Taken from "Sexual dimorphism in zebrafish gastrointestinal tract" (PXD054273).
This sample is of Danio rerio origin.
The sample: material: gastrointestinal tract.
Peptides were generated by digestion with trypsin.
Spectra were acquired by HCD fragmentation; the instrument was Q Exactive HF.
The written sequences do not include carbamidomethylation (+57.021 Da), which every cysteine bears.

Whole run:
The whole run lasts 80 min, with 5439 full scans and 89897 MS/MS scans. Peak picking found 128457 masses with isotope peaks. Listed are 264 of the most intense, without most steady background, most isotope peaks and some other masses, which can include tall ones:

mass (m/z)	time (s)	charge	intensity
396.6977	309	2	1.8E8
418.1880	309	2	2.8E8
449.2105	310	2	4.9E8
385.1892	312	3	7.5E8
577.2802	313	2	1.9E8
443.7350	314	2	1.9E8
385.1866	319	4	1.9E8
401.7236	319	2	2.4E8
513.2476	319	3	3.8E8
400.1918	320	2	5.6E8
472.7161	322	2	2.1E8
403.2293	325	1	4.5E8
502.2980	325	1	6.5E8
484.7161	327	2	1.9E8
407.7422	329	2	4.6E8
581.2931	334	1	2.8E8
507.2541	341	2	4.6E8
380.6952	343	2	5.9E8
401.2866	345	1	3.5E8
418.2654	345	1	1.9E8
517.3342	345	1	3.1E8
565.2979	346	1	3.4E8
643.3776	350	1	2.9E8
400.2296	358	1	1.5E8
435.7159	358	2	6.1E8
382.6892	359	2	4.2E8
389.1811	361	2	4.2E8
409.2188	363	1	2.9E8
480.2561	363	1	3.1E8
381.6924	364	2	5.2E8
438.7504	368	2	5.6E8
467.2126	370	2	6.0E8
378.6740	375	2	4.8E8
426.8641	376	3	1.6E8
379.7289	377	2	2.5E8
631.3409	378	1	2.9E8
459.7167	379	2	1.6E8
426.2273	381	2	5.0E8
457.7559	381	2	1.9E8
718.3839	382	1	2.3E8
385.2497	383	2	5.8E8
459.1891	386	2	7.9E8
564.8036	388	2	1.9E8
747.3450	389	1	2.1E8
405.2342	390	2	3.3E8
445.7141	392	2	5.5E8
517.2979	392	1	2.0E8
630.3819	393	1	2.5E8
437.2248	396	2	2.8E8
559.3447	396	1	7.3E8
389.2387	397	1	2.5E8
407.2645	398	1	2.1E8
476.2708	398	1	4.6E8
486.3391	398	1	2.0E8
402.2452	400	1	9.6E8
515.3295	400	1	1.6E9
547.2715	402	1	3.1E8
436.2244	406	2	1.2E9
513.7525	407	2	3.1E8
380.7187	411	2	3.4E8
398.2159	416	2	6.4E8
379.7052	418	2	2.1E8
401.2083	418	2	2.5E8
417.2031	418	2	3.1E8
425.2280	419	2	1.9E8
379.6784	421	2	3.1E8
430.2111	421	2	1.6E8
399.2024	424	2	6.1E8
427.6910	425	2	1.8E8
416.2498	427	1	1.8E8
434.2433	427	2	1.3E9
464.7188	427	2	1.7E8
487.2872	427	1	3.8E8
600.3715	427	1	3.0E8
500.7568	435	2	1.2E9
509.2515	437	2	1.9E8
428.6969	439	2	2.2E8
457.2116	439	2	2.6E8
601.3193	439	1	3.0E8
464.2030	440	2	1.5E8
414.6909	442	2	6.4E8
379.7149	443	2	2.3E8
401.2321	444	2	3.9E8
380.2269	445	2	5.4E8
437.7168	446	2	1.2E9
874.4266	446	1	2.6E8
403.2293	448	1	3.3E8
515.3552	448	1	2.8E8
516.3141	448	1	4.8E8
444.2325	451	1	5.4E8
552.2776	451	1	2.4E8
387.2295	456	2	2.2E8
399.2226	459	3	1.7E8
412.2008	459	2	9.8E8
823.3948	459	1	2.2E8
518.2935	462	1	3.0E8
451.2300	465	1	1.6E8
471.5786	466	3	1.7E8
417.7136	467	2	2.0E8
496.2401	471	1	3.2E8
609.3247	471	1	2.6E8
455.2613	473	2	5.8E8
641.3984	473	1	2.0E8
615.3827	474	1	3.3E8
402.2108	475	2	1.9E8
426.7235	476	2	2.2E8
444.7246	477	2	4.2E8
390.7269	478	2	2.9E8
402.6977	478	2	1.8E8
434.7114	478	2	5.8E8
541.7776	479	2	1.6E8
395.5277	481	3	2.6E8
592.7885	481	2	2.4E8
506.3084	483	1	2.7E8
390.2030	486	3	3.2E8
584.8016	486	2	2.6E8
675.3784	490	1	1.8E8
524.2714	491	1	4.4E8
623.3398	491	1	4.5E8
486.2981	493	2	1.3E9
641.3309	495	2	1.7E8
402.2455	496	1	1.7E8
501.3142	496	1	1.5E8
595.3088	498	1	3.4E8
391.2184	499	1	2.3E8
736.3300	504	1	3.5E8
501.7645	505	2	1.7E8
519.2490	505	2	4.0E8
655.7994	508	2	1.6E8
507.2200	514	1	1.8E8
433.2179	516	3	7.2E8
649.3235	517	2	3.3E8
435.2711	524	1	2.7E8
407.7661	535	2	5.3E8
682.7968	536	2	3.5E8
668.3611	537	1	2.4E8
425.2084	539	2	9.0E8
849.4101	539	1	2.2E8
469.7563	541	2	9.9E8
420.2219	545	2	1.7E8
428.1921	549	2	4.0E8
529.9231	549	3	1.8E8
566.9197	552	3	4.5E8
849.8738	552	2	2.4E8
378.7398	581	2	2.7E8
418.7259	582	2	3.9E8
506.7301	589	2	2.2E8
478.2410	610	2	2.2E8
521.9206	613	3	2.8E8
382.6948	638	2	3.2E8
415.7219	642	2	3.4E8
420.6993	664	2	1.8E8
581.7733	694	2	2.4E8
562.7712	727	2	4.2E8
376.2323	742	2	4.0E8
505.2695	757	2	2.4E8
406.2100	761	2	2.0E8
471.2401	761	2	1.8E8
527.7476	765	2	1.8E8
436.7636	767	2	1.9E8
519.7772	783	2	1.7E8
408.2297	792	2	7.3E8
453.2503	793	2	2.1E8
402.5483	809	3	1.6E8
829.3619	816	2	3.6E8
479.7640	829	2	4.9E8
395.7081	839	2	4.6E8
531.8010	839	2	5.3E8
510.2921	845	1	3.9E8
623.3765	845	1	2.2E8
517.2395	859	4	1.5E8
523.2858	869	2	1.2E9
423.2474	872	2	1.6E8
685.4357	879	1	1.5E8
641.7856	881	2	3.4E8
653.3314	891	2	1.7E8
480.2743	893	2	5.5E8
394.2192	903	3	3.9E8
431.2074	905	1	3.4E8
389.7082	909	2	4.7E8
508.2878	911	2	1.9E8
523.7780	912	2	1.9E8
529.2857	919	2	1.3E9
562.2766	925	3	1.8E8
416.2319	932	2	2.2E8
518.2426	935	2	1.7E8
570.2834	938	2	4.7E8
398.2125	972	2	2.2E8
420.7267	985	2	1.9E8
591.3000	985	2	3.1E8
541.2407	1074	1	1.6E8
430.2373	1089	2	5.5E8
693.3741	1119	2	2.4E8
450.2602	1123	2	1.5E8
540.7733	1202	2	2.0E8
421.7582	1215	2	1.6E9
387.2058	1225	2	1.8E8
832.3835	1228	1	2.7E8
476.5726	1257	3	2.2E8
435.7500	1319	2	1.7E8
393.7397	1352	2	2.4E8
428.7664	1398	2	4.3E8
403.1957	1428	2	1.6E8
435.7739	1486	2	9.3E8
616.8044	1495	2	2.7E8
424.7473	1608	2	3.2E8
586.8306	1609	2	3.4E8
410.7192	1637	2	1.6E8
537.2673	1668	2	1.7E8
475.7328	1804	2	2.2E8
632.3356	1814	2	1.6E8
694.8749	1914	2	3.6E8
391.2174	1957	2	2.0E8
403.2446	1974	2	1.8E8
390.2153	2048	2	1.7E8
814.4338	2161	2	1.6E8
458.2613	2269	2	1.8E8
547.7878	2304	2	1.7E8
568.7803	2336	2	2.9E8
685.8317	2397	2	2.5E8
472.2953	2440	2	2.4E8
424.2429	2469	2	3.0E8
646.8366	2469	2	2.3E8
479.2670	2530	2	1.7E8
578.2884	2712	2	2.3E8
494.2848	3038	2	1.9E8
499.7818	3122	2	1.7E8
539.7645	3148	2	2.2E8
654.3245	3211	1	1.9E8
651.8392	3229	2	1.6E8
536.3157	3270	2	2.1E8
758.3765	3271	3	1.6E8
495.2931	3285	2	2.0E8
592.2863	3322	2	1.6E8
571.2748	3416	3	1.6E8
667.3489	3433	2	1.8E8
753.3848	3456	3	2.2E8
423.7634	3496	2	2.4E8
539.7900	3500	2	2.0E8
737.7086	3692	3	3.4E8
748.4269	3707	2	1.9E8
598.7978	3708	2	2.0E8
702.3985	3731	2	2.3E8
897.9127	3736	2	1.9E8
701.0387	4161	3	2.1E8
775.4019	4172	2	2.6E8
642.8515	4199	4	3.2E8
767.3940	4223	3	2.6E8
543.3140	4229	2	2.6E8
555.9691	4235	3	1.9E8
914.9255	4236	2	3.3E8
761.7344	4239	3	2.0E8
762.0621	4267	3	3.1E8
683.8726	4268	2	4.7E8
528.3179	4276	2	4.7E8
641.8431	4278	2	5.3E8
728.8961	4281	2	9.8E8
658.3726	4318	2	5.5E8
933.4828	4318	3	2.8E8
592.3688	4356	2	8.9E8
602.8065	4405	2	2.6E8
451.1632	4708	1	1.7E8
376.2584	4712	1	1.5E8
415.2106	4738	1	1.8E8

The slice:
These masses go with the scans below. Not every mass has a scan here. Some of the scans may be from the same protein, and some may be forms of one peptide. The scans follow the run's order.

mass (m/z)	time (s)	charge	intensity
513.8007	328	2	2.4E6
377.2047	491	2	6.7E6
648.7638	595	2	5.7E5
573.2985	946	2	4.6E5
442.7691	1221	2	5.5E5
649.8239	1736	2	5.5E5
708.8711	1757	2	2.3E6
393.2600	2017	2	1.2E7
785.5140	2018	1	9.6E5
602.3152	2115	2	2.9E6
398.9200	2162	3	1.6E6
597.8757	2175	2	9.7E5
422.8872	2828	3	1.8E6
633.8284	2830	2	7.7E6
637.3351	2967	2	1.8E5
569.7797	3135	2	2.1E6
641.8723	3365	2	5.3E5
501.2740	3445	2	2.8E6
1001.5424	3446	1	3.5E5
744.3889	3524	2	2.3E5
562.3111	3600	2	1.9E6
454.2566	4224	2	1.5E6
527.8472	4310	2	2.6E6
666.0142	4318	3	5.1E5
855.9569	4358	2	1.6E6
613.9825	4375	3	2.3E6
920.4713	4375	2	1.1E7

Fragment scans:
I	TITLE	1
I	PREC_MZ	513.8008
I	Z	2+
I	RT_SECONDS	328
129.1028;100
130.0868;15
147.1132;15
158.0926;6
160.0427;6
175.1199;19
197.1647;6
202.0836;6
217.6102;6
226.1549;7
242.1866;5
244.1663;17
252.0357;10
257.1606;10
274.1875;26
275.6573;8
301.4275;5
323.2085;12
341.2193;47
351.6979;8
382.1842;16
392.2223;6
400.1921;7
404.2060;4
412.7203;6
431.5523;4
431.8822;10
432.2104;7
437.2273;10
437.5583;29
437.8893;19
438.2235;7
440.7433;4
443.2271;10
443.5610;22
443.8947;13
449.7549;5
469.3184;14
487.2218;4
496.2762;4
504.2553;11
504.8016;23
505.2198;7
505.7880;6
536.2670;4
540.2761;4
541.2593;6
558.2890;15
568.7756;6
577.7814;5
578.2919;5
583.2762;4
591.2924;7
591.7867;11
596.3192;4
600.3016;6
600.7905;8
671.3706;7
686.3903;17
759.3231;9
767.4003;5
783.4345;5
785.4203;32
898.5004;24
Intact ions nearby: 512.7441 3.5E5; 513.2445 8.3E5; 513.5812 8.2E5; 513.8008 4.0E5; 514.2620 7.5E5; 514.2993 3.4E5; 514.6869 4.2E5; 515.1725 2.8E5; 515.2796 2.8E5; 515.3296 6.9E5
First choice: KLNSDKPPK
Est. probability: 99%
Lower-ranked matches: none close
Source protein: FUN14 domain-containing protein 2 (fundc2, A0A0R4ITL8)
Peak identities: 129.10 [y1-H2O]; 130.09 [y1-NH3]; 147.11 [y1]; 226.15 [y2-H2O]; 242.19 [b2]; 244.17 [y2]; 323.21 [y3-H2O]; 341.22 [y3]; 392.22 [b7++]; 449.75 [y8++]; 469.32 [y4]; 504.80 [prec-H2O++]; 540.28 [b5-H2O]; 541.26 [b5-NH3]; 558.29 [b5]; 671.37 [y6]; 686.39 [b6]; 767.40 [y7-H2O]; 783.43 [b7]; 785.42 [y7]; 898.50 [y8]

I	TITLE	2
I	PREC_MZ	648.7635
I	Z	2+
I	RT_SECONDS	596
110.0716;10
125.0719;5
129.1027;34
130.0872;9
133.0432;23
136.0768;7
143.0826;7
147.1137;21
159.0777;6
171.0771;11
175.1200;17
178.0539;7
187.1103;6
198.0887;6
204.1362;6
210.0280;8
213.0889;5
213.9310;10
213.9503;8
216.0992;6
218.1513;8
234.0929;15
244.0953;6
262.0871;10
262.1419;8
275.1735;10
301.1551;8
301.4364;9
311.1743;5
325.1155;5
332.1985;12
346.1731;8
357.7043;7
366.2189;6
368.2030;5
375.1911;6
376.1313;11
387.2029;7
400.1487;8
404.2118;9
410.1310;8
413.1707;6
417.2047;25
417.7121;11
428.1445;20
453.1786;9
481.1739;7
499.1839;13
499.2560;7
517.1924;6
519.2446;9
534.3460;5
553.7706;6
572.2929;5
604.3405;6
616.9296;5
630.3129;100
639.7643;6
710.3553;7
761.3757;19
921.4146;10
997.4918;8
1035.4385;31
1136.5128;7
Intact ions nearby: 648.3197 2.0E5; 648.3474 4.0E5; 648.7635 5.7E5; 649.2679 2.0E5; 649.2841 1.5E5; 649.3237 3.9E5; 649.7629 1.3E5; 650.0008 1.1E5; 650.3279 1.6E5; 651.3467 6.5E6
First choice: CTNCIEDEGAK
Est. probability: 99%
Lower-ranked matches: none close
Source protein: Claudin (cldn3c, Q90XR0)
Peak identities: 129.10 [y1-H2O]; 130.09 [y1-NH3]; 133.04 [a1]; 147.11 [y1]; 218.15 [y2]; 234.09 [a2]; 262.09 [b2]; 275.17 [y3]; 376.13 [b3]; 519.24 [y5]; 639.76 [prec-H2O++]; 761.38 [y7]; 1035.44 [y9]

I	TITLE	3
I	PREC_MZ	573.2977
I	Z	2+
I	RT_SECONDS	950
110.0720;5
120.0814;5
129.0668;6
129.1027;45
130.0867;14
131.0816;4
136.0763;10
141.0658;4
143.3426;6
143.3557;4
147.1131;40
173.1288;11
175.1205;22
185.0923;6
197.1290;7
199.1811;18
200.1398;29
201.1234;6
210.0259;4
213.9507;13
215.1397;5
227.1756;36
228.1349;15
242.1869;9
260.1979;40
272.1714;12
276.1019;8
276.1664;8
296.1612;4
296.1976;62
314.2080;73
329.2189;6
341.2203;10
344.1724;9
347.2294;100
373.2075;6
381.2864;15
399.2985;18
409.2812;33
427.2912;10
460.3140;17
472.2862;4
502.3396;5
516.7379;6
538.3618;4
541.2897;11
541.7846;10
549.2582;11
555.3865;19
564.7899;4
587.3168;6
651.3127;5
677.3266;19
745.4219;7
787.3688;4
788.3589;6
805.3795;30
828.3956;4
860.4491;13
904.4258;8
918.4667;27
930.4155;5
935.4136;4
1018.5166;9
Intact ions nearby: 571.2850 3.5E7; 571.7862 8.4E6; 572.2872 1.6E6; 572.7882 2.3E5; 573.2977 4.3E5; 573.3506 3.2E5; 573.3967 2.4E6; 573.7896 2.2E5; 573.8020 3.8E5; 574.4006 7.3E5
First choice: NLLQQSGETR
Est. probability: 85%
Lower-ranked matches: another sequence or form (prob. 15%)
Source protein: Ubiquitin conjugation factor E4 A (ube4a, E7F6E1)
Peak identities: 175.12 [y1]; 200.14 [a2]; 228.13 [b2]; 276.17 [y2]; 341.22 [b3]; 549.26 [y5]; 564.79 [prec-NH3++]; 677.33 [y6]; 787.37 [y7-H2O]; 788.36 [y7-NH3]; 805.38 [y7]; 918.47 [y8]

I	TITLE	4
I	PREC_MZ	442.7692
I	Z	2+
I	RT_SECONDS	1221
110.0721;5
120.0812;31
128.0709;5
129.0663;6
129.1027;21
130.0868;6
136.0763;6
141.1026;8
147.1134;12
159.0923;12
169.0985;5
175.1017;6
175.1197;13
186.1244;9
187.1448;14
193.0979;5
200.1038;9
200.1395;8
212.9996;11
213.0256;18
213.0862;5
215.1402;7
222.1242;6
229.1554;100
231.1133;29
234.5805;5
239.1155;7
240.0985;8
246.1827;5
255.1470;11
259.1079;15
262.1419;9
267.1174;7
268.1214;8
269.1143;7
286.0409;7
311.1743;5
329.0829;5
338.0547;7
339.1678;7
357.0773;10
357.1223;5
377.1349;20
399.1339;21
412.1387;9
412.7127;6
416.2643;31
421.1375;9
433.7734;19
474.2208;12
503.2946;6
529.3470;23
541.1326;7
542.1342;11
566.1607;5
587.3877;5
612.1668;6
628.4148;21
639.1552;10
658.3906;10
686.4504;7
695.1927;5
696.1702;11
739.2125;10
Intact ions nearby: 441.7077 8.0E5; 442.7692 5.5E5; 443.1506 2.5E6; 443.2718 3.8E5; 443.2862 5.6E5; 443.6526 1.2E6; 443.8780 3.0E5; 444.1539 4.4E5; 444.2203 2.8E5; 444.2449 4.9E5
First choice: QQVLGALR
Est. probability: 85%
Lower-ranked matches: another sequence or form (prob. 15%)
Source protein: Regulator of MON1-CCZ1 complex (rmc1, A0AB13A9C8)
Peak identities: 175.12 [y1]; 239.12 [b2-H2O]; 240.10 [b2-NH3]; 339.17 [b3-NH3]; 416.26 [y4]; 529.35 [y5]; 628.41 [y6]

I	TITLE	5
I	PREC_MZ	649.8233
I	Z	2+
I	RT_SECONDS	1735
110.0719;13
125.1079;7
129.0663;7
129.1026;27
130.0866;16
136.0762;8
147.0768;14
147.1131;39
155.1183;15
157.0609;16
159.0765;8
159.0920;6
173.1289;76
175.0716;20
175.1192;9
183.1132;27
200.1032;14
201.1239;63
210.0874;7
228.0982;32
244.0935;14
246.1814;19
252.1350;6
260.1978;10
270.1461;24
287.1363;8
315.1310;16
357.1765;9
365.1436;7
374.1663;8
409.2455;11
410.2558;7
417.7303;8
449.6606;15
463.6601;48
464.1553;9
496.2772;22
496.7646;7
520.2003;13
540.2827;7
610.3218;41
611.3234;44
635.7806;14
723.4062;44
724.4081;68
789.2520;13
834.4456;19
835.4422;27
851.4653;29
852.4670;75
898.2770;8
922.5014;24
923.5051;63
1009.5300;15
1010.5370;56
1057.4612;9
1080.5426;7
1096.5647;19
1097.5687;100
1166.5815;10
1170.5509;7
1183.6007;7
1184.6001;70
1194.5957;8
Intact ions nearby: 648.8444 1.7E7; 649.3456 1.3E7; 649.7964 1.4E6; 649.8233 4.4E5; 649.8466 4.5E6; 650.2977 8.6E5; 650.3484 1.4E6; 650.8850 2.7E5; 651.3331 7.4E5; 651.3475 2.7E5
First choice: unassigned

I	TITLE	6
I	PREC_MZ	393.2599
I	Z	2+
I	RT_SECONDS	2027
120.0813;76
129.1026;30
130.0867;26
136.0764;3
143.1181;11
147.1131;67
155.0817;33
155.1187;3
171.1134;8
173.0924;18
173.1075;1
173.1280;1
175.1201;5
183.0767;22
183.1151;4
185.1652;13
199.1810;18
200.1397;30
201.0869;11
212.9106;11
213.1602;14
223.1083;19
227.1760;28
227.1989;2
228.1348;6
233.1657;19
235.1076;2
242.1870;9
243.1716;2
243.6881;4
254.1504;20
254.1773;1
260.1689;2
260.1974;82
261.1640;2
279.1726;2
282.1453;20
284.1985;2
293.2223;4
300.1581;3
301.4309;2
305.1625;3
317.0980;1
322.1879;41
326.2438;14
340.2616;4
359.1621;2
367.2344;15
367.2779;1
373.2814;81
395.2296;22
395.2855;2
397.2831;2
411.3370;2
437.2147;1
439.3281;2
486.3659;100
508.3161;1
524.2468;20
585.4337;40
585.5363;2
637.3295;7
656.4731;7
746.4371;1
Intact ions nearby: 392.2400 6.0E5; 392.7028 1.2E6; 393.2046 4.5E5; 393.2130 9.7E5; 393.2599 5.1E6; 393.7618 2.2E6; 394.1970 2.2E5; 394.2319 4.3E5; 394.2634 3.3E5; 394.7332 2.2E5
First choice: EAVLLLK
Est. probability: 90%
Lower-ranked matches: none close
Source protein: Ribosomal protein L4 (rpl4, Q7ZW95)
Peak identities: 129.10 [y1-H2O]; 130.09 [y1-NH3]; 143.12 [internal AV-CO]; 147.11 [y1]; 171.11 [internal AV]; 173.09 [a2]; 183.08 [b2-H2O]; 185.17 [internal VL-CO]; 199.18 [internal LL-CO]; 201.09 [b2]; 213.16 [internal VL]; 227.18 [internal LL]; 242.19 [y2-H2O]; 243.17 [y2-NH3]; 243.69 [y4++]; 260.20 [y2]; 282.15 [b3-H2O]; 284.20 [internal AVL]; 293.22 [y5++]; 300.16 [b3]; 326.24 [internal VLL]; 340.26 [internal LLL]; 373.28 [y3]; 395.23 [b4-H2O]; 397.28 [internal AVLL]; 439.33 [internal VLLL]; 486.37 [y4]; 508.32 [b5-H2O]; 585.43 [y5]; 656.47 [y6]

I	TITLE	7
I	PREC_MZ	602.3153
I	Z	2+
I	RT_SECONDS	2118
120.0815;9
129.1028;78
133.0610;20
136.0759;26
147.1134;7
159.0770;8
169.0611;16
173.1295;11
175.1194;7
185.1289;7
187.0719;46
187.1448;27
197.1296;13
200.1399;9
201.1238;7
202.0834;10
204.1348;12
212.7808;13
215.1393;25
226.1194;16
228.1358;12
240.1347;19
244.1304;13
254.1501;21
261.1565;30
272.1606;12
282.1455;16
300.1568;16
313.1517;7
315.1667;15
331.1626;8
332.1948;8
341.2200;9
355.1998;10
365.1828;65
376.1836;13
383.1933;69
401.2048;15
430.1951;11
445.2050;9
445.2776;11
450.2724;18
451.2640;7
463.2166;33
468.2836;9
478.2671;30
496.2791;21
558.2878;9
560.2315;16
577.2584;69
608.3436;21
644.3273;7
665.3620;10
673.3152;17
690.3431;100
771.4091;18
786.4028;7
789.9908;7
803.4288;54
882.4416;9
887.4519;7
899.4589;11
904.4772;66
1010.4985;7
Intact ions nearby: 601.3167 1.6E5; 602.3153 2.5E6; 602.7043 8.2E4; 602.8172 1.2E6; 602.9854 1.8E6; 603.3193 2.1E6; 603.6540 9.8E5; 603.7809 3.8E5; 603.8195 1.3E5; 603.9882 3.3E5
First choice: GITELAGESAAGK
Est. probability: 85%
Lower-ranked matches: another sequence or form (prob. 15%)
Source protein: DNA repair protein XRCC3 (xrcc3, Q5BL30)
Peak identities: 129.10 [y1-H2O]; 147.11 [y1]; 204.13 [y2]; 254.15 [b3-H2O]; 272.16 [b3]; 383.19 [b4-H2O]; 401.20 [b4]; 496.28 [b5-H2O]; 673.32 [y8-NH3]; 690.34 [y8]; 786.40 [y9-NH3]; 803.43 [y9]
Apparently also in the isolation window: EKPTGLGPQQYYLQGK, charge 3, m/z 602.99; its peaks: 332.19 [y3]; 355.20 [b3]; 445.28 [y4]; 608.34 [y5]; 771.41 [y6]; 899.46 [y7]

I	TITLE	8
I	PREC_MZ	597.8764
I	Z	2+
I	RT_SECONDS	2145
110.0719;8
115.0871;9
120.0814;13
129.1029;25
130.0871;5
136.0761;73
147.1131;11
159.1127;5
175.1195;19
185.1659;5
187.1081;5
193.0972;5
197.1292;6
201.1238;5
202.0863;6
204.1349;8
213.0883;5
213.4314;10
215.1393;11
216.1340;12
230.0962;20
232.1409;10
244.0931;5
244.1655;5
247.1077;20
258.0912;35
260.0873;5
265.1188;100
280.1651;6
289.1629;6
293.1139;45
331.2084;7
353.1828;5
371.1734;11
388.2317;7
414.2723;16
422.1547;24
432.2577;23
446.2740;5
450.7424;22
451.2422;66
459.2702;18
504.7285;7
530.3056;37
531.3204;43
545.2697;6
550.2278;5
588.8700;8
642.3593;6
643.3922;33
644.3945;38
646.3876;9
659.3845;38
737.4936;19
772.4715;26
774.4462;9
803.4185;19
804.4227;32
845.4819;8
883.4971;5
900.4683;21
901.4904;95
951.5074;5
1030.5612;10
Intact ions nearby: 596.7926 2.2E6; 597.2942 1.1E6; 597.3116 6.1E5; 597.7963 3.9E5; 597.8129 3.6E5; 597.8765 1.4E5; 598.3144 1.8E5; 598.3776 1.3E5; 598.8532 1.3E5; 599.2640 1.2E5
First choice: ELSKPLLPLGK
Est. probability: 90%
Lower-ranked matches: none close
Source protein: Eukaryotic translation initiation factor 4 gamma 1-like isoform X1 (eif4g1b, A0AC58HE06)
Peak identities: 129.10 [y1-H2O]; 130.09 [y1-NH3]; 147.11 [y1]; 187.11 [y2-NH3]; 204.13 [y2]; 215.14 [a2]; 414.27 [y4]; 588.87 [prec-H2O++]; 737.49 [y7]
Apparently also in the isolation window: EYPCLAAVNR, charge 2, m/z 596.79; its peaks: 175.12 [y1]; 289.16 [y2]; 293.11 [b2]; 388.23 [y3]; 459.27 [y4]; 530.31 [y5]; 643.39 [y6]; 803.42 [y7]; 900.47 [y8]

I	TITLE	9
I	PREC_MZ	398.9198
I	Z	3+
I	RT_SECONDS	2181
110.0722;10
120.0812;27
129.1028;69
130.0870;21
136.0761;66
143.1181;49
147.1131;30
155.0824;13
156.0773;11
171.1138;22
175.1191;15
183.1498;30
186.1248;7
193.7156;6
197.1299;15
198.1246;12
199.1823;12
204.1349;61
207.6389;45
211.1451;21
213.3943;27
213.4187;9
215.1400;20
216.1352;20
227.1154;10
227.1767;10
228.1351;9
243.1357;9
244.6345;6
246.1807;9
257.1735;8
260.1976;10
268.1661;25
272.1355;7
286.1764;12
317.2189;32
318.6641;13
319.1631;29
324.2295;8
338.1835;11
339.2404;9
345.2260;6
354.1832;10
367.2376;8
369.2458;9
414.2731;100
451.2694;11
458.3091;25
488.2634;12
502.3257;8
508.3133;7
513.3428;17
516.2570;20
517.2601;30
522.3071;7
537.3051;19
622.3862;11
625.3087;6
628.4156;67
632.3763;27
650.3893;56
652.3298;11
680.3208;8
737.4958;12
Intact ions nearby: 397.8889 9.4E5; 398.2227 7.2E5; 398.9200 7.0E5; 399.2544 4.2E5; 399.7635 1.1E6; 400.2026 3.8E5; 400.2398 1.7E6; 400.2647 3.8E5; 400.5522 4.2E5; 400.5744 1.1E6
The same neutral mass as scan 8, in a different charge state. Shared peaks include scan 8's y1, y2, y4 and y7.
First choice: ELSKPLLPLGK
Est. probability: 99%
Lower-ranked matches: none close
Source protein: Eukaryotic translation initiation factor 4 gamma 1-like isoform X1 (eif4g1b, A0AC58HE06)
Peak identities: 129.10 [y1-H2O]; 130.09 [y1-NH3]; 147.11 [y1]; 186.12 [y2-H2O]; 204.13 [y2]; 207.64 [y4++]; 215.14 [a2]; 243.14 [b2]; 268.17 [internal PLG]; 317.22 [y3]; 324.23 [internal PLL]; 339.24 [internal KPL]; 369.25 [y7++]; 414.27 [y4]; 537.31 [b5-H2O]; 650.39 [b6-H2O]; 737.50 [y7]
Apparently also in the isolation window: AVGILLGR, charge 2, m/z 399.76; its peaks: 171.11 [b2]; 175.12 [y1]; 228.14 [b3]; 345.23 [y3]; 458.31 [y4]; 628.42 [y6]

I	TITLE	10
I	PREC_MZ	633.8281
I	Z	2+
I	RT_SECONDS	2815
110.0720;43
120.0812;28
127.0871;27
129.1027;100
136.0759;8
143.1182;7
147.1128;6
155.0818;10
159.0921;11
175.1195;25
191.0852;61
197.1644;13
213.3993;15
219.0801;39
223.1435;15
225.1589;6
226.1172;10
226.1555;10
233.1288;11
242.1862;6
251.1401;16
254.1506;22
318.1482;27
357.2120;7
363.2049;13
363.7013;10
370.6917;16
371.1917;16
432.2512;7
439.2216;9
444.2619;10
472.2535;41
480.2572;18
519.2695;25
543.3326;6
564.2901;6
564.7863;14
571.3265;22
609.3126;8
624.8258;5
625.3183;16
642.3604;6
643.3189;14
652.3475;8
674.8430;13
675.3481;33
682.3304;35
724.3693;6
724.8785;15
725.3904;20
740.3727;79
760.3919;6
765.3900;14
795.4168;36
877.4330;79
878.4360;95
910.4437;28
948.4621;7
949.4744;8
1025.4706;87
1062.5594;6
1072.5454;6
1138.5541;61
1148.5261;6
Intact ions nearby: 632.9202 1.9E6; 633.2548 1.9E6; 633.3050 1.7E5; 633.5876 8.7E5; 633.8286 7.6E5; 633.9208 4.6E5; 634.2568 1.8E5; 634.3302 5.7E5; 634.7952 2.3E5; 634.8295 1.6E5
First choice: KLDDLYGTWR
Est. probability: 99%
Lower-ranked matches: none close
Source protein: Ribosomal protein L4 (rpl4, Q7ZW95)
Peak identities: 136.08 [immonium Y]; 159.09 [immonium W]; 175.12 [y1]; 225.16 [b2-NH3]; 242.19 [b2]; 357.21 [b3]; 519.27 [y4]; 624.83 [prec-H2O++]; 625.32 [prec-NH3++]; 682.33 [y5]; 795.42 [y6]; 910.44 [y7]; 1025.47 [y8]; 1138.55 [y9]

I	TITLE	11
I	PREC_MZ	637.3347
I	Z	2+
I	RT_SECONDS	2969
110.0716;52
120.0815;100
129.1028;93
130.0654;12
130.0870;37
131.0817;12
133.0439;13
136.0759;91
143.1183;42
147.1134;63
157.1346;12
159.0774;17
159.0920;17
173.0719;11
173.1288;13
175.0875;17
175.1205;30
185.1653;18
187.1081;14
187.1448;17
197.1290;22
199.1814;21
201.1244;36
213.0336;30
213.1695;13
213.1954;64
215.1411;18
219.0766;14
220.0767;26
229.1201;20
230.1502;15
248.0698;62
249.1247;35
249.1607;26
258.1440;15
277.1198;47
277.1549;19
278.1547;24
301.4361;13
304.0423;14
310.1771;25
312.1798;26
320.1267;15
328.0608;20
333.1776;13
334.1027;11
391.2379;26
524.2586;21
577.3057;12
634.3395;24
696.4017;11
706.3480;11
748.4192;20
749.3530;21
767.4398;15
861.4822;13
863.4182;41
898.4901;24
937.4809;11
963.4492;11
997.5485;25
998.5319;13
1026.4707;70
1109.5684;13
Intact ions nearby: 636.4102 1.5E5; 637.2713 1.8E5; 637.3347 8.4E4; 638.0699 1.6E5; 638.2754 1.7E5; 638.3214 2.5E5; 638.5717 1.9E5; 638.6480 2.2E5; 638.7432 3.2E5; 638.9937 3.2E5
First choice: FEVMAHIIGEK
Est. probability: 99%
Lower-ranked matches: none close
Source protein: Glutathione S-transferase kappa (gstk1, Q6DGU9)
Peak identities: 110.07 [immonium H]; 120.08 [immonium F]; 129.10 [y1-H2O]; 130.09 [y1-NH3]; 147.11 [y1]; 249.12 [a2]; 258.14 [y2-H2O]; 277.12 [b2]; 333.18 [y3]; 696.40 [y6]; 767.44 [y7]; 898.49 [y8]; 997.55 [y9]; 998.53 [b9]; 1109.57 [y10-NH3]

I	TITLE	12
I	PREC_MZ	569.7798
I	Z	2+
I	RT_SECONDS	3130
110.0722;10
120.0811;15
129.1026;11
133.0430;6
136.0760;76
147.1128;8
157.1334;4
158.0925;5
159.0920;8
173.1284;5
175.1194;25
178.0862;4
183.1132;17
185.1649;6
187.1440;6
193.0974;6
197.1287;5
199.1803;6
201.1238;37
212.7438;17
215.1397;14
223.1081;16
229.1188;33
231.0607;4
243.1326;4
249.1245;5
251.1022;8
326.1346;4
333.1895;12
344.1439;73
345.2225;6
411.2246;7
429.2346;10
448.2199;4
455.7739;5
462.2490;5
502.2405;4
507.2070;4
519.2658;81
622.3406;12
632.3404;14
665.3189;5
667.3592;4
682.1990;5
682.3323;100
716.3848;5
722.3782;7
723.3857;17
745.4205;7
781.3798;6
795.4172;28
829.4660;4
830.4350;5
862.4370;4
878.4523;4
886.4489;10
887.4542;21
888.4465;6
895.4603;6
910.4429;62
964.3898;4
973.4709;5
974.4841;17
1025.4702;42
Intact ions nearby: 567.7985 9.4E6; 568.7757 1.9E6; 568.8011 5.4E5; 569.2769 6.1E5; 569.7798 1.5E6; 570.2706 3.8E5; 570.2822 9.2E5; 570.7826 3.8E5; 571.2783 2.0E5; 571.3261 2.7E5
Relative to scan 10, the neutral mass is about 128.10 Da lighter. Recurring here: that scan's y1, y4, y5, y6, y7 and y8. Moved by the same mass: that scan's b3 to 229.12 (b2 here).
First choice: LDDLYGTWR
Est. probability: 99%
Lower-ranked matches: none close
Source protein: Ribosomal protein L4 (rpl4, Q7ZW95)
Peak identities: 136.08 [immonium Y]; 158.09 [y1-NH3]; 159.09 [immonium W]; 175.12 [y1]; 201.12 [a2]; 229.12 [b2]; 231.06 [internal DD]; 326.13 [b3-H2O]; 344.14 [b3]; 462.25 [y3]; 502.24 [y4-NH3]; 507.21 [internal DDLY]; 519.27 [y4]; 682.33 [y5]; 795.42 [y6]; 910.44 [y7]; 1025.47 [y8]

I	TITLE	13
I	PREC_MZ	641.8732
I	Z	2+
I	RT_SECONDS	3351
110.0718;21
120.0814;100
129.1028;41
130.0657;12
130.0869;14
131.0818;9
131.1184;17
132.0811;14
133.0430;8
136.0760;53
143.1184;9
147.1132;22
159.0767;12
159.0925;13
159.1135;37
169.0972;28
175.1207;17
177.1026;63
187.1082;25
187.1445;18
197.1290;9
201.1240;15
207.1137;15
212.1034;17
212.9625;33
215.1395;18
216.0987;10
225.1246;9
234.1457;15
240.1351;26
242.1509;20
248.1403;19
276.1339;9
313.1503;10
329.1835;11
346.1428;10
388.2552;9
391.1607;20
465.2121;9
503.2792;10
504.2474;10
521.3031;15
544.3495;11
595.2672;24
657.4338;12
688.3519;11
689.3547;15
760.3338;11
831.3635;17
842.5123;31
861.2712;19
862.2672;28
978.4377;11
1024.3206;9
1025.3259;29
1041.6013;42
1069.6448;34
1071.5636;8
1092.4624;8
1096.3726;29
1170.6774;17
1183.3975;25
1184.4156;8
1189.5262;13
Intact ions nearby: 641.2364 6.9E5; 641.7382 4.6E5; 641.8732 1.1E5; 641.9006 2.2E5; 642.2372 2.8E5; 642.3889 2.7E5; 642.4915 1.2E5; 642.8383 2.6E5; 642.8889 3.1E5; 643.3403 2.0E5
First choice: LQPTLNLLQDK
Est. probability: 50%
Lower-ranked matches: another sequence or form (prob. 50%)
Source protein: Regulator of MON1-CCZ1 complex (rmc1, A0AB13A9C8), if the peptide is right
Peak identities: 129.10 [y1-H2O]; 130.09 [y1-NH3]; 147.11 [y1]; 225.12 [b2-NH3]; 242.15 [b2]; 503.28 [y4]; 521.30 [y9++]; 1041.60 [y9]

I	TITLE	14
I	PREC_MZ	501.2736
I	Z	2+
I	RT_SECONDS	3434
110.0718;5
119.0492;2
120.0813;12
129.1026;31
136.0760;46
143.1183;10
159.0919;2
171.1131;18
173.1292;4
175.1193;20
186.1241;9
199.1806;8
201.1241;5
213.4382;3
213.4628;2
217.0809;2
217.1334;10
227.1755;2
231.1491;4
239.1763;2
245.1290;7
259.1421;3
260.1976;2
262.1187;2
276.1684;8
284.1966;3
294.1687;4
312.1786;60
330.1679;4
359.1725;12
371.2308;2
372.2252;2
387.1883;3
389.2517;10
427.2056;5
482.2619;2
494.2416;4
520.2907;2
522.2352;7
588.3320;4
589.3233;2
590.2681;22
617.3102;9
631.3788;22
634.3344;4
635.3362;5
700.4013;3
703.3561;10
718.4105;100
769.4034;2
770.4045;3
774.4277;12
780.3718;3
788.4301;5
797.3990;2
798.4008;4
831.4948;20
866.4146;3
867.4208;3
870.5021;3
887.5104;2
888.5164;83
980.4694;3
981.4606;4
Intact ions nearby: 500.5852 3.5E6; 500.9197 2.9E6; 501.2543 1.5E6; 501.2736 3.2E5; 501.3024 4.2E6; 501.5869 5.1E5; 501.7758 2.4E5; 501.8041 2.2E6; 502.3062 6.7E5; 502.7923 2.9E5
First choice: NVWNIDLK
Est. probability: 90%
Lower-ranked matches: none close
Source protein: Glutathione S-transferase kappa (gstk1, Q6DGU9)
Peak identities: 129.10 [y1-H2O]; 159.09 [immonium W]; 186.12 [a2]; 260.20 [y2]; 770.40 [y6-H2O]; 788.43 [y6]; 887.51 [y7]
Apparently also in the isolation window: KFPFNYIYDHR, charge 3, m/z 500.59; its peaks: 175.12 [y1]; 276.17 [b2]; 312.18 [y2]; 427.21 [y3]; 520.29 [b4]; 590.27 [y4]; 634.33 [b5]; 703.36 [y5]; 797.40 [b6]; 866.41 [y6]

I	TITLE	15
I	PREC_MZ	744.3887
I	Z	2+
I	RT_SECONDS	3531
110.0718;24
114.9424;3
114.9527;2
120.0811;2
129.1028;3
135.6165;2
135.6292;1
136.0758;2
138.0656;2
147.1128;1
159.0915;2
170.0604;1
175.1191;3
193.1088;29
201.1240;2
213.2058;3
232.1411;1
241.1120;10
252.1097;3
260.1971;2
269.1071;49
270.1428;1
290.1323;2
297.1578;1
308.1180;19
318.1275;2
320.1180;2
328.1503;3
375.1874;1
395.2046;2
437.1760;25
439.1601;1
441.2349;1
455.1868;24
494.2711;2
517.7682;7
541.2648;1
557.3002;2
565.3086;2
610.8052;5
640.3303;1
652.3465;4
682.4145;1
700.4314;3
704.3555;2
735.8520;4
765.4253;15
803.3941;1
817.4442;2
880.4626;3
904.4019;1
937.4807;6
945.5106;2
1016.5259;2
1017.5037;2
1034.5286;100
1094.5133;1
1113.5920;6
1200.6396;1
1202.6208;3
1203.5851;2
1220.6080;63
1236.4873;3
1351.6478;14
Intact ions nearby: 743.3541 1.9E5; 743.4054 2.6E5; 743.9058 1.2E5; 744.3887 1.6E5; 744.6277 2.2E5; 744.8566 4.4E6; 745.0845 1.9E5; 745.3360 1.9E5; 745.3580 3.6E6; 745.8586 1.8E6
First choice: SSLSPAQISAELER
Est. probability: 90%
Lower-ranked matches: none close
Source protein: Eukaryotic translation initiation factor 4 gamma 1-like isoform X1 (eif4g1b, A0AC58HE06)
Peak identities: 175.12 [y1]; 270.14 [b3-H2O]; 375.19 [b4]; 557.30 [y10++]; 704.36 [y6]; 817.44 [y7]; 945.51 [y8]; 1016.53 [y9]; 1113.59 [y10]; 1200.64 [y11]
Apparently also in the isolation window: HMWPGDLSAVYGR, charge 2, m/z 744.86; its peaks: 232.14 [y2]; 269.11 [b2]; 395.20 [y3]; 455.19 [b3]; 494.27 [y4]; 565.31 [y5]; 652.35 [y6]; 765.43 [y7]; 937.48 [y9]; 1034.53 [y10]; 1094.51 [b10]; 1220.61 [y11]; 1351.65 [y12]

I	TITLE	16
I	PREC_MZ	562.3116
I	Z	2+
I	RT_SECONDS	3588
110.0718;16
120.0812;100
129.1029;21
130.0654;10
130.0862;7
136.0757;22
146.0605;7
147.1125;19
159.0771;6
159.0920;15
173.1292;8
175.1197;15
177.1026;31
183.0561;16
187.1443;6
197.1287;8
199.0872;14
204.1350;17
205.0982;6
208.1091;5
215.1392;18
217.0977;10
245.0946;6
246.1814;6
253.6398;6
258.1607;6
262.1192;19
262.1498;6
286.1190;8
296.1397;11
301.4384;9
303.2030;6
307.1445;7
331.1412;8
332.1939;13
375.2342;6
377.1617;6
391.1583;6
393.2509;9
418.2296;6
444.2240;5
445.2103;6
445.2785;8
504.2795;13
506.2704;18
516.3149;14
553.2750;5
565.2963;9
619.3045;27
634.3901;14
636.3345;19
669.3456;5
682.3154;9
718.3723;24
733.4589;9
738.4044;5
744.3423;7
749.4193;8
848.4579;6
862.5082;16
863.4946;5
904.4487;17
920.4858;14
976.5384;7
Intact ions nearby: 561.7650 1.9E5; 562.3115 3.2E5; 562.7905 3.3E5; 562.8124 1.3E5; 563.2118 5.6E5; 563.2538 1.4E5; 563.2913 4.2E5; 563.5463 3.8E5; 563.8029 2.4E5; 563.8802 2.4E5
First choice: FNEVQLFVK
Est. probability: 99%
Lower-ranked matches: none close
Source protein: FUN14 domain-containing protein 2 (fundc2, A0A0R4ITL8)
Peak identities: 120.08 [immonium F]; 129.10 [y1-H2O]; 130.09 [y1-NH3]; 147.11 [y1]; 245.09 [b2-NH3]; 246.18 [y2]; 262.12 [b2]; 391.16 [b3]; 393.25 [y3]; 634.39 [y5]; 733.46 [y6]; 862.51 [y7]; 976.54 [y8]
Apparently also in the isolation window: GFGNIAFDVGK, charge 2, m/z 562.79; its peaks: 204.14 [y2]; 205.10 [b2]; 303.20 [y3]; 418.23 [y4]; 565.30 [y5]; 636.33 [y6]; 749.42 [y7]; 920.49 [y9]

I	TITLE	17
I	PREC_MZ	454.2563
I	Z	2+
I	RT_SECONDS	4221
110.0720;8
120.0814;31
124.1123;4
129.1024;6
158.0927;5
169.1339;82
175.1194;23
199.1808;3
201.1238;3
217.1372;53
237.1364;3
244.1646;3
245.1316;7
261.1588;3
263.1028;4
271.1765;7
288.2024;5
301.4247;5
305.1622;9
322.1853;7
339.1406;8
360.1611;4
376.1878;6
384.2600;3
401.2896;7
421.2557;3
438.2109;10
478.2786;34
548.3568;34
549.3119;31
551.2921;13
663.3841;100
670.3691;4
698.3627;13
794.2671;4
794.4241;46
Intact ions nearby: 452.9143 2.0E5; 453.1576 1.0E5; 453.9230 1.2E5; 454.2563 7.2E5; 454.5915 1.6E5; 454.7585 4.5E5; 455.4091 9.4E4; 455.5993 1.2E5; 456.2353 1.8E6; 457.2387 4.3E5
First choice: LMDFLLR
Est. probability: 99%
Lower-ranked matches: none close
Source protein: Regulator of MON1-CCZ1 complex (rmc1, A0AB13A9C8)
Peak identities: 120.08 [immonium F]; 158.09 [y1-NH3]; 175.12 [y1]; 217.14 [a2]; 245.13 [b2]; 261.16 [internal FL]; 263.10 [internal DF]; 271.18 [y2-NH3]; 288.20 [y2]; 360.16 [b3]; 376.19 [internal DFL]; 384.26 [y3-NH3]; 401.29 [y3]; 548.36 [y4]; 663.38 [y5]; 794.42 [y6]

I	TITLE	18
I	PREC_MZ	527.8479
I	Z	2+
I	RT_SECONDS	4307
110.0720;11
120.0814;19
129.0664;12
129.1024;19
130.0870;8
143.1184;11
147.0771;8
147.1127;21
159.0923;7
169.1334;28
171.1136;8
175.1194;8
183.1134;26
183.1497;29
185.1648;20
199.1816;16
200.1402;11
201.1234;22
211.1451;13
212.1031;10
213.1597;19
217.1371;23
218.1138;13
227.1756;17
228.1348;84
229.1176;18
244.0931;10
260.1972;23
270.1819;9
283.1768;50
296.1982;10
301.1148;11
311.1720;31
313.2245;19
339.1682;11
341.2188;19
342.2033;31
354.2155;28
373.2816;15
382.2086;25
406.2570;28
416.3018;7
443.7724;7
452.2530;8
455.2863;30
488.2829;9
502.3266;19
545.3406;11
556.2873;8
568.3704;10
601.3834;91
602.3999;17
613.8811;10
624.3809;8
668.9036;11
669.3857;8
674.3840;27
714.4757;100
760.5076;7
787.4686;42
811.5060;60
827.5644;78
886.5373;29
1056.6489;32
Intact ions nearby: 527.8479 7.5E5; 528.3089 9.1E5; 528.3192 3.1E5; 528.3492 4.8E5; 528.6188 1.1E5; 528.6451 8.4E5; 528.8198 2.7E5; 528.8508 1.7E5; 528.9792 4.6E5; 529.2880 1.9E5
First choice: AGVLLVEILK
Est. probability: 99%
Lower-ranked matches: none close
Source protein: Eukaryotic translation initiation factor 4 gamma 1-like isoform X1 (eif4g1b, A0AC58HE06)
Peak identities: 129.07 [b2]; 129.10 [y1-H2O]; 130.09 [y1-NH3]; 147.11 [y1]; 200.14 [a3]; 228.13 [b3]; 260.20 [y2]; 270.18 [internal GVL]; 313.22 [a4]; 341.22 [b4]; 342.20 [internal LVE]; 373.28 [y3]; 455.29 [internal LLVE]; 502.33 [y4]; 714.48 [y6]; 827.56 [y7]

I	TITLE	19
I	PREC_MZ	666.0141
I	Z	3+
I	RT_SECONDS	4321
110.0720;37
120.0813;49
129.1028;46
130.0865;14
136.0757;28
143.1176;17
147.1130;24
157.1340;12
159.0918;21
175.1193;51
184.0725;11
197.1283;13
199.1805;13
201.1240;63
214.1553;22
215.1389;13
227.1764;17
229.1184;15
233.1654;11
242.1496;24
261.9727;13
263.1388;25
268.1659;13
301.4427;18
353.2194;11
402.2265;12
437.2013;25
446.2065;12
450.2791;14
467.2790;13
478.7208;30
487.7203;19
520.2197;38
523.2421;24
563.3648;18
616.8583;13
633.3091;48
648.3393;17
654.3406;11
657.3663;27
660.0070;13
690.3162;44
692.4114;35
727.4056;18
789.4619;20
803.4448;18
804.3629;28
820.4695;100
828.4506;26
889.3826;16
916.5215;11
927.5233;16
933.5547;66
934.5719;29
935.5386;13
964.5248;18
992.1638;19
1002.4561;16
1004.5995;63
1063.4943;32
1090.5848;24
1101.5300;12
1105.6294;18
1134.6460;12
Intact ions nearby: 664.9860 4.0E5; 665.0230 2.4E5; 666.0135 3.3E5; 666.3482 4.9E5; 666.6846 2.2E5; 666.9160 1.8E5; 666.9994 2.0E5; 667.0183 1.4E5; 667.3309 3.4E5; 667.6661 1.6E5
First choice: M[Oxidation]AATFIGNS[Dehydrated]TAIQELFKR
Est. probability: 40%
Lower-ranked matches: M[Oxidation]AAT[Dehydrated]FIGNSTAIQELFKR (prob. 40%); another sequence or form (prob. 20%)
The peaks do not settle the modification site.
Source protein: Tubulin beta chain (tubb2b, A0A8M1N7Z8), if the peptide is right
Peak identities, taking the likeliest candidate: 120.08 [immonium F]; 175.12 [y1]; 184.07 [internal NS[Dehydrated]]; 214.16 [internal IQ-CO]; 242.15 [internal IQ]; 402.23 [y6-NH3++]; 450.28 [y3]; 467.28 [y7++]; 520.22 [b5-H2O]; 563.36 [y4]; 633.31 [b6-H2O]; 660.01 [prec-H2O+++]; 690.32 [b7-H2O]; 692.41 [y5]; 803.44 [y14++]; 804.36 [b8-H2O]; 820.47 [y6]; 916.52 [y7-NH3]; 933.55 [y7]; 1004.60 [y8]; 1063.49 [b11]; 1105.63 [y9]

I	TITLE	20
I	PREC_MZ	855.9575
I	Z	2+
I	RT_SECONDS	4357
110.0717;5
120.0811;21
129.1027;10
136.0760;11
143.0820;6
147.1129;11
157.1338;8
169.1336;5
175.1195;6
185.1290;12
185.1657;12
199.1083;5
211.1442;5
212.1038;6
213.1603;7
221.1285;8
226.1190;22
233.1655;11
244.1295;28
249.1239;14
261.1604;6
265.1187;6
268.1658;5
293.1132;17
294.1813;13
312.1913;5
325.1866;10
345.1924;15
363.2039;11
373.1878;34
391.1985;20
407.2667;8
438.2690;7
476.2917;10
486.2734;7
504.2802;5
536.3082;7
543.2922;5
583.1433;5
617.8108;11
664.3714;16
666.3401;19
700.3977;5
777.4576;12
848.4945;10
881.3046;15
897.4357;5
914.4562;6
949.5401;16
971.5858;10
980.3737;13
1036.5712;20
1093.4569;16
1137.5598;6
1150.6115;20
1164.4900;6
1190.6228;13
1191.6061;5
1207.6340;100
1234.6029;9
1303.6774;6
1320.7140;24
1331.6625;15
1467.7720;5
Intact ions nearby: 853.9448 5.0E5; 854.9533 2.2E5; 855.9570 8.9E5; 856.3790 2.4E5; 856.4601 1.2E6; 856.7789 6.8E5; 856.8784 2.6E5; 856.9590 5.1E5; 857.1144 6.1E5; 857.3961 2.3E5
First choice: AATFIGNSTAIQELFK
Est. probability: 99%
Lower-ranked matches: none close
Source protein: Tubulin beta chain (tubb2b, A0A8M1N7Z8)
Peak identities: 120.08 [immonium F]; 129.10 [y1-H2O]; 143.08 [b2]; 147.11 [y1]; 157.13 [internal AI-CO]; 185.13 [internal AI]; 221.13 [internal TF-CO]; 226.12 [b3-H2O]; 233.17 [internal FI-CO]; 244.13 [b3]; 249.12 [internal TF]; 261.16 [internal FI]; 294.18 [y2]; 363.20 [a4]; 373.19 [b4-H2O]; 391.20 [b4]; 407.27 [y3]; 486.27 [b5-H2O]; 504.28 [b5]; 536.31 [y4]; 543.29 [b6-H2O]; 664.37 [y5]; 777.46 [y6]; 848.49 [y7]; 949.54 [y8]; 1036.57 [y9]; 1150.61 [y10]; 1207.63 [y11]; 1303.68 [y12-NH3]; 1320.71 [y12]; 1467.77 [y13]

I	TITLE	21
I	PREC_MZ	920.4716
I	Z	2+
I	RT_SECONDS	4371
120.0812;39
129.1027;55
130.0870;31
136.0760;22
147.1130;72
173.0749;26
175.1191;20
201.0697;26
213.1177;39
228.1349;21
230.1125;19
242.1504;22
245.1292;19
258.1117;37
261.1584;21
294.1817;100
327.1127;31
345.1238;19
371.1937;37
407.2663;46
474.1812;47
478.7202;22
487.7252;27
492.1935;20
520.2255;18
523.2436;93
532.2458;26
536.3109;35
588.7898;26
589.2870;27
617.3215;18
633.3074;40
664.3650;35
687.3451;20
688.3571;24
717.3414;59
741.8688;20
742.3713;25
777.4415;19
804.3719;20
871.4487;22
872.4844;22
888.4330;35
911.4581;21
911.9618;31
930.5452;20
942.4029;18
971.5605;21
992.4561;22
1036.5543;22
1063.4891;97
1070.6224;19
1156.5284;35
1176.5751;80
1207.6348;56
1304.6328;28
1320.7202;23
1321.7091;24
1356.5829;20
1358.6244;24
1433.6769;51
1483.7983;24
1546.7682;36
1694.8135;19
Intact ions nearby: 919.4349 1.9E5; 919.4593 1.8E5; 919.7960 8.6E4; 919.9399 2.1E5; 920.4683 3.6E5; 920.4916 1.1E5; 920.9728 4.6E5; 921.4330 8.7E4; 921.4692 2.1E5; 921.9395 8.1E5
Compared with scan 20, the neutral mass is about 129.03 Da heavier. The peaks in common include that scan's y1, y2, y3, y4, y5, y11 and y12. Shifted by that mass: that scan's b4 to 520.23 (b5 here), b5 to 633.31 (b6 here).
First choice: M[Oxidation]AAT[Dehydrated]FIGNSTAIQELFK
Est. probability: 70%
Lower-ranked matches: another sequence or form (prob. 30%)
Source protein: Tubulin beta chain (tubb2b, A0A8M1N7Z8), if the peptide is right
Peak identities: 120.08 [immonium F]; 129.10 [y1-H2O]; 130.09 [y1-NH3]; 147.11 [y1]; 201.07 [b2-H2O]; 242.15 [internal IQ]; 261.16 [internal FI]; 294.18 [y2]; 371.19 [internal IQE]; 407.27 [y3]; 520.23 [b5]; 536.31 [y4]; 633.31 [b6]; 664.37 [y5]; 804.37 [b8]; 911.46 [prec-H2O++]; 911.96 [prec-NH3++]; 992.46 [b10]; 1063.49 [b11]; 1176.58 [b12]; 1207.63 [y11]; 1304.63 [b13]; 1320.72 [y12]; 1433.68 [b14]; 1546.77 [b15]

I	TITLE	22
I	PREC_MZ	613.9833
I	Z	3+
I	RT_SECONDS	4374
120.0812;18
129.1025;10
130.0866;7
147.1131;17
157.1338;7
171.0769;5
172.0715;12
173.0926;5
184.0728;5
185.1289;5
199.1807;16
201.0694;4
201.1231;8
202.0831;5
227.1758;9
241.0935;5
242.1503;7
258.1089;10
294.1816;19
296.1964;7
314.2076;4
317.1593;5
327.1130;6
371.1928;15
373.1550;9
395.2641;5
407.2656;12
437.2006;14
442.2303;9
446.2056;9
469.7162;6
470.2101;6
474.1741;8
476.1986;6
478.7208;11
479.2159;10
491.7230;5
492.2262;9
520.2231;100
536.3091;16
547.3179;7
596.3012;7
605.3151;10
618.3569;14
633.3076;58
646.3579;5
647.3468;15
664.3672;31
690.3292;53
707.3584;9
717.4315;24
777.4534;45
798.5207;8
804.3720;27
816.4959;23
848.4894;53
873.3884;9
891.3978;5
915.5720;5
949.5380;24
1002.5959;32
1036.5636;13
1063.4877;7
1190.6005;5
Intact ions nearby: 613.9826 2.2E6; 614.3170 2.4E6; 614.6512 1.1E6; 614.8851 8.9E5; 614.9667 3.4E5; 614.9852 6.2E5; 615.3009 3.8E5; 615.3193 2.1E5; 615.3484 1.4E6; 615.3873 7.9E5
Against scan 20, the neutral mass is about 129.03 Da heavier. Recurring here: that scan's y2, y3, y4, y5, y6, y7, y8 and y9. Moved by the same mass: that scan's b3 to 373.16 (b4 here), b4 to 520.22 (b5 here), b5 to 633.31 (b6 here).
First choice: M[Oxidation]AAT[Dehydrated]FIGNSTAIQELFK
Est. probability: 75%
Lower-ranked matches: another sequence or form (prob. 25%)
Source protein: Tubulin beta chain (tubb2b, A0A8M1N7Z8), if the peptide is right
Peak identities: 120.08 [immonium F]; 129.10 [y1-H2O]; 130.09 [y1-NH3]; 147.11 [y1]; 157.13 [internal AI-CO]; 172.07 [internal GN]; 173.09 [internal TA]; 184.07 [internal NS-H2O]; 185.13 [internal AI]; 201.07 [b2-H2O]; 202.08 [internal NS]; 242.15 [internal IQ]; 258.11 [internal QE]; 294.18 [y2]; 371.19 [internal IQE]; 373.16 [b4]; 407.27 [y3]; 442.23 [internal AIQE]; 492.23 [a5]; 520.22 [b5]; 536.31 [y4]; 605.32 [a6]; 633.31 [b6]; 646.36 [y5-H2O]; 647.35 [y5-NH3]; 664.37 [y5]; 690.33 [b7]; 777.45 [y6]; 804.37 [b8]; 848.49 [y7]; 873.39 [b9-H2O]; 891.40 [b9]; 949.54 [y8]; 1036.56 [y9]; 1063.49 [b11]; 1190.60 [y11-NH3]

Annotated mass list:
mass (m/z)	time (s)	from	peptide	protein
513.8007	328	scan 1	KLNSDKPPK	fundc2
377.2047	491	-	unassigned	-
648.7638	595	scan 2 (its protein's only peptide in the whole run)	CTNCIEDEGAK	cldn3c (rests on one peptide)
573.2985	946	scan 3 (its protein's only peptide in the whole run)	NLLQQSGETR	ube4a (rests on one peptide)
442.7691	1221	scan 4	QQVLGALR	rmc1
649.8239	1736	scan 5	unassigned	-
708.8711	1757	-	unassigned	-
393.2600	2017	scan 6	EAVLLLK	rpl4
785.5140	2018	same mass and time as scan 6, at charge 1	EAVLLLK	rpl4
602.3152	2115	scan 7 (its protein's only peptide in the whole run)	GITELAGESAAGK	xrcc3 (rests on one peptide)
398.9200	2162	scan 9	ELSKPLLPLGK	eif4g1b
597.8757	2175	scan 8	ELSKPLLPLGK	eif4g1b
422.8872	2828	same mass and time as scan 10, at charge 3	KLDDLYGTWR	rpl4
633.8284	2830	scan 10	KLDDLYGTWR	rpl4
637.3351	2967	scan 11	FEVMAHIIGEK	gstk1
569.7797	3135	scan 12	LDDLYGTWR	rpl4
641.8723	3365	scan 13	LQPTLNLLQDK (uncertain)	rmc1, if the peptide is right
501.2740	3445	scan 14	NVWNIDLK	gstk1
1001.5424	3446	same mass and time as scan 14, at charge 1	NVWNIDLK	gstk1
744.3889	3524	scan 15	SSLSPAQISAELER	eif4g1b
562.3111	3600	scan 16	FNEVQLFVK	fundc2
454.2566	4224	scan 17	LMDFLLR	rmc1
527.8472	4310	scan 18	AGVLLVEILK	eif4g1b
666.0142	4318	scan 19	M[Oxidation]AATFIGNS[Dehydrated]TAIQELFKR (only a guess)	tubb2b, if the peptide is right
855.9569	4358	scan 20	AATFIGNSTAIQELFK	tubb2b
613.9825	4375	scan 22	M[Oxidation]AAT[Dehydrated]FIGNSTAIQELFK (uncertain)	tubb2b, if the peptide is right
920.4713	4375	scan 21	M[Oxidation]AAT[Dehydrated]FIGNSTAIQELFK (uncertain)	tubb2b, if the peptide is right

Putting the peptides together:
- Scans 1 and 16: 2 peptides of FUN14 domain-containing protein 2 (fundc2, A0A0R4ITL8). These scans cover residues 106-114 and 120-128 of its 147 residues.
- Scans 4 and 17: 2 peptides of Regulator of MON1-CCZ1 complex (rmc1, A0AB13A9C8). These scans cover residues 374-380 and 570-577 of its 654 residues. Scan 13 may belong here too.
- Scans 6, 10 and 12: 3 peptides of Ribosomal protein L4 (rpl4, Q7ZW95). These scans cover residues 166-172 and 259-268 of its 375 residues.
- Scans 8, 9, 15 and 18: 3 peptides of Eukaryotic translation initiation factor 4 gamma 1-like isoform X1 (eif4g1b, A0AC58HE06). These scans cover residues 1453-1473 and 1530-1543 of its 1693 residues.
- Scans 11 and 14: 2 peptides of Glutathione S-transferase kappa (gstk1, Q6DGU9). These scans cover residues 31-38 and 206-216 of its 229 residues.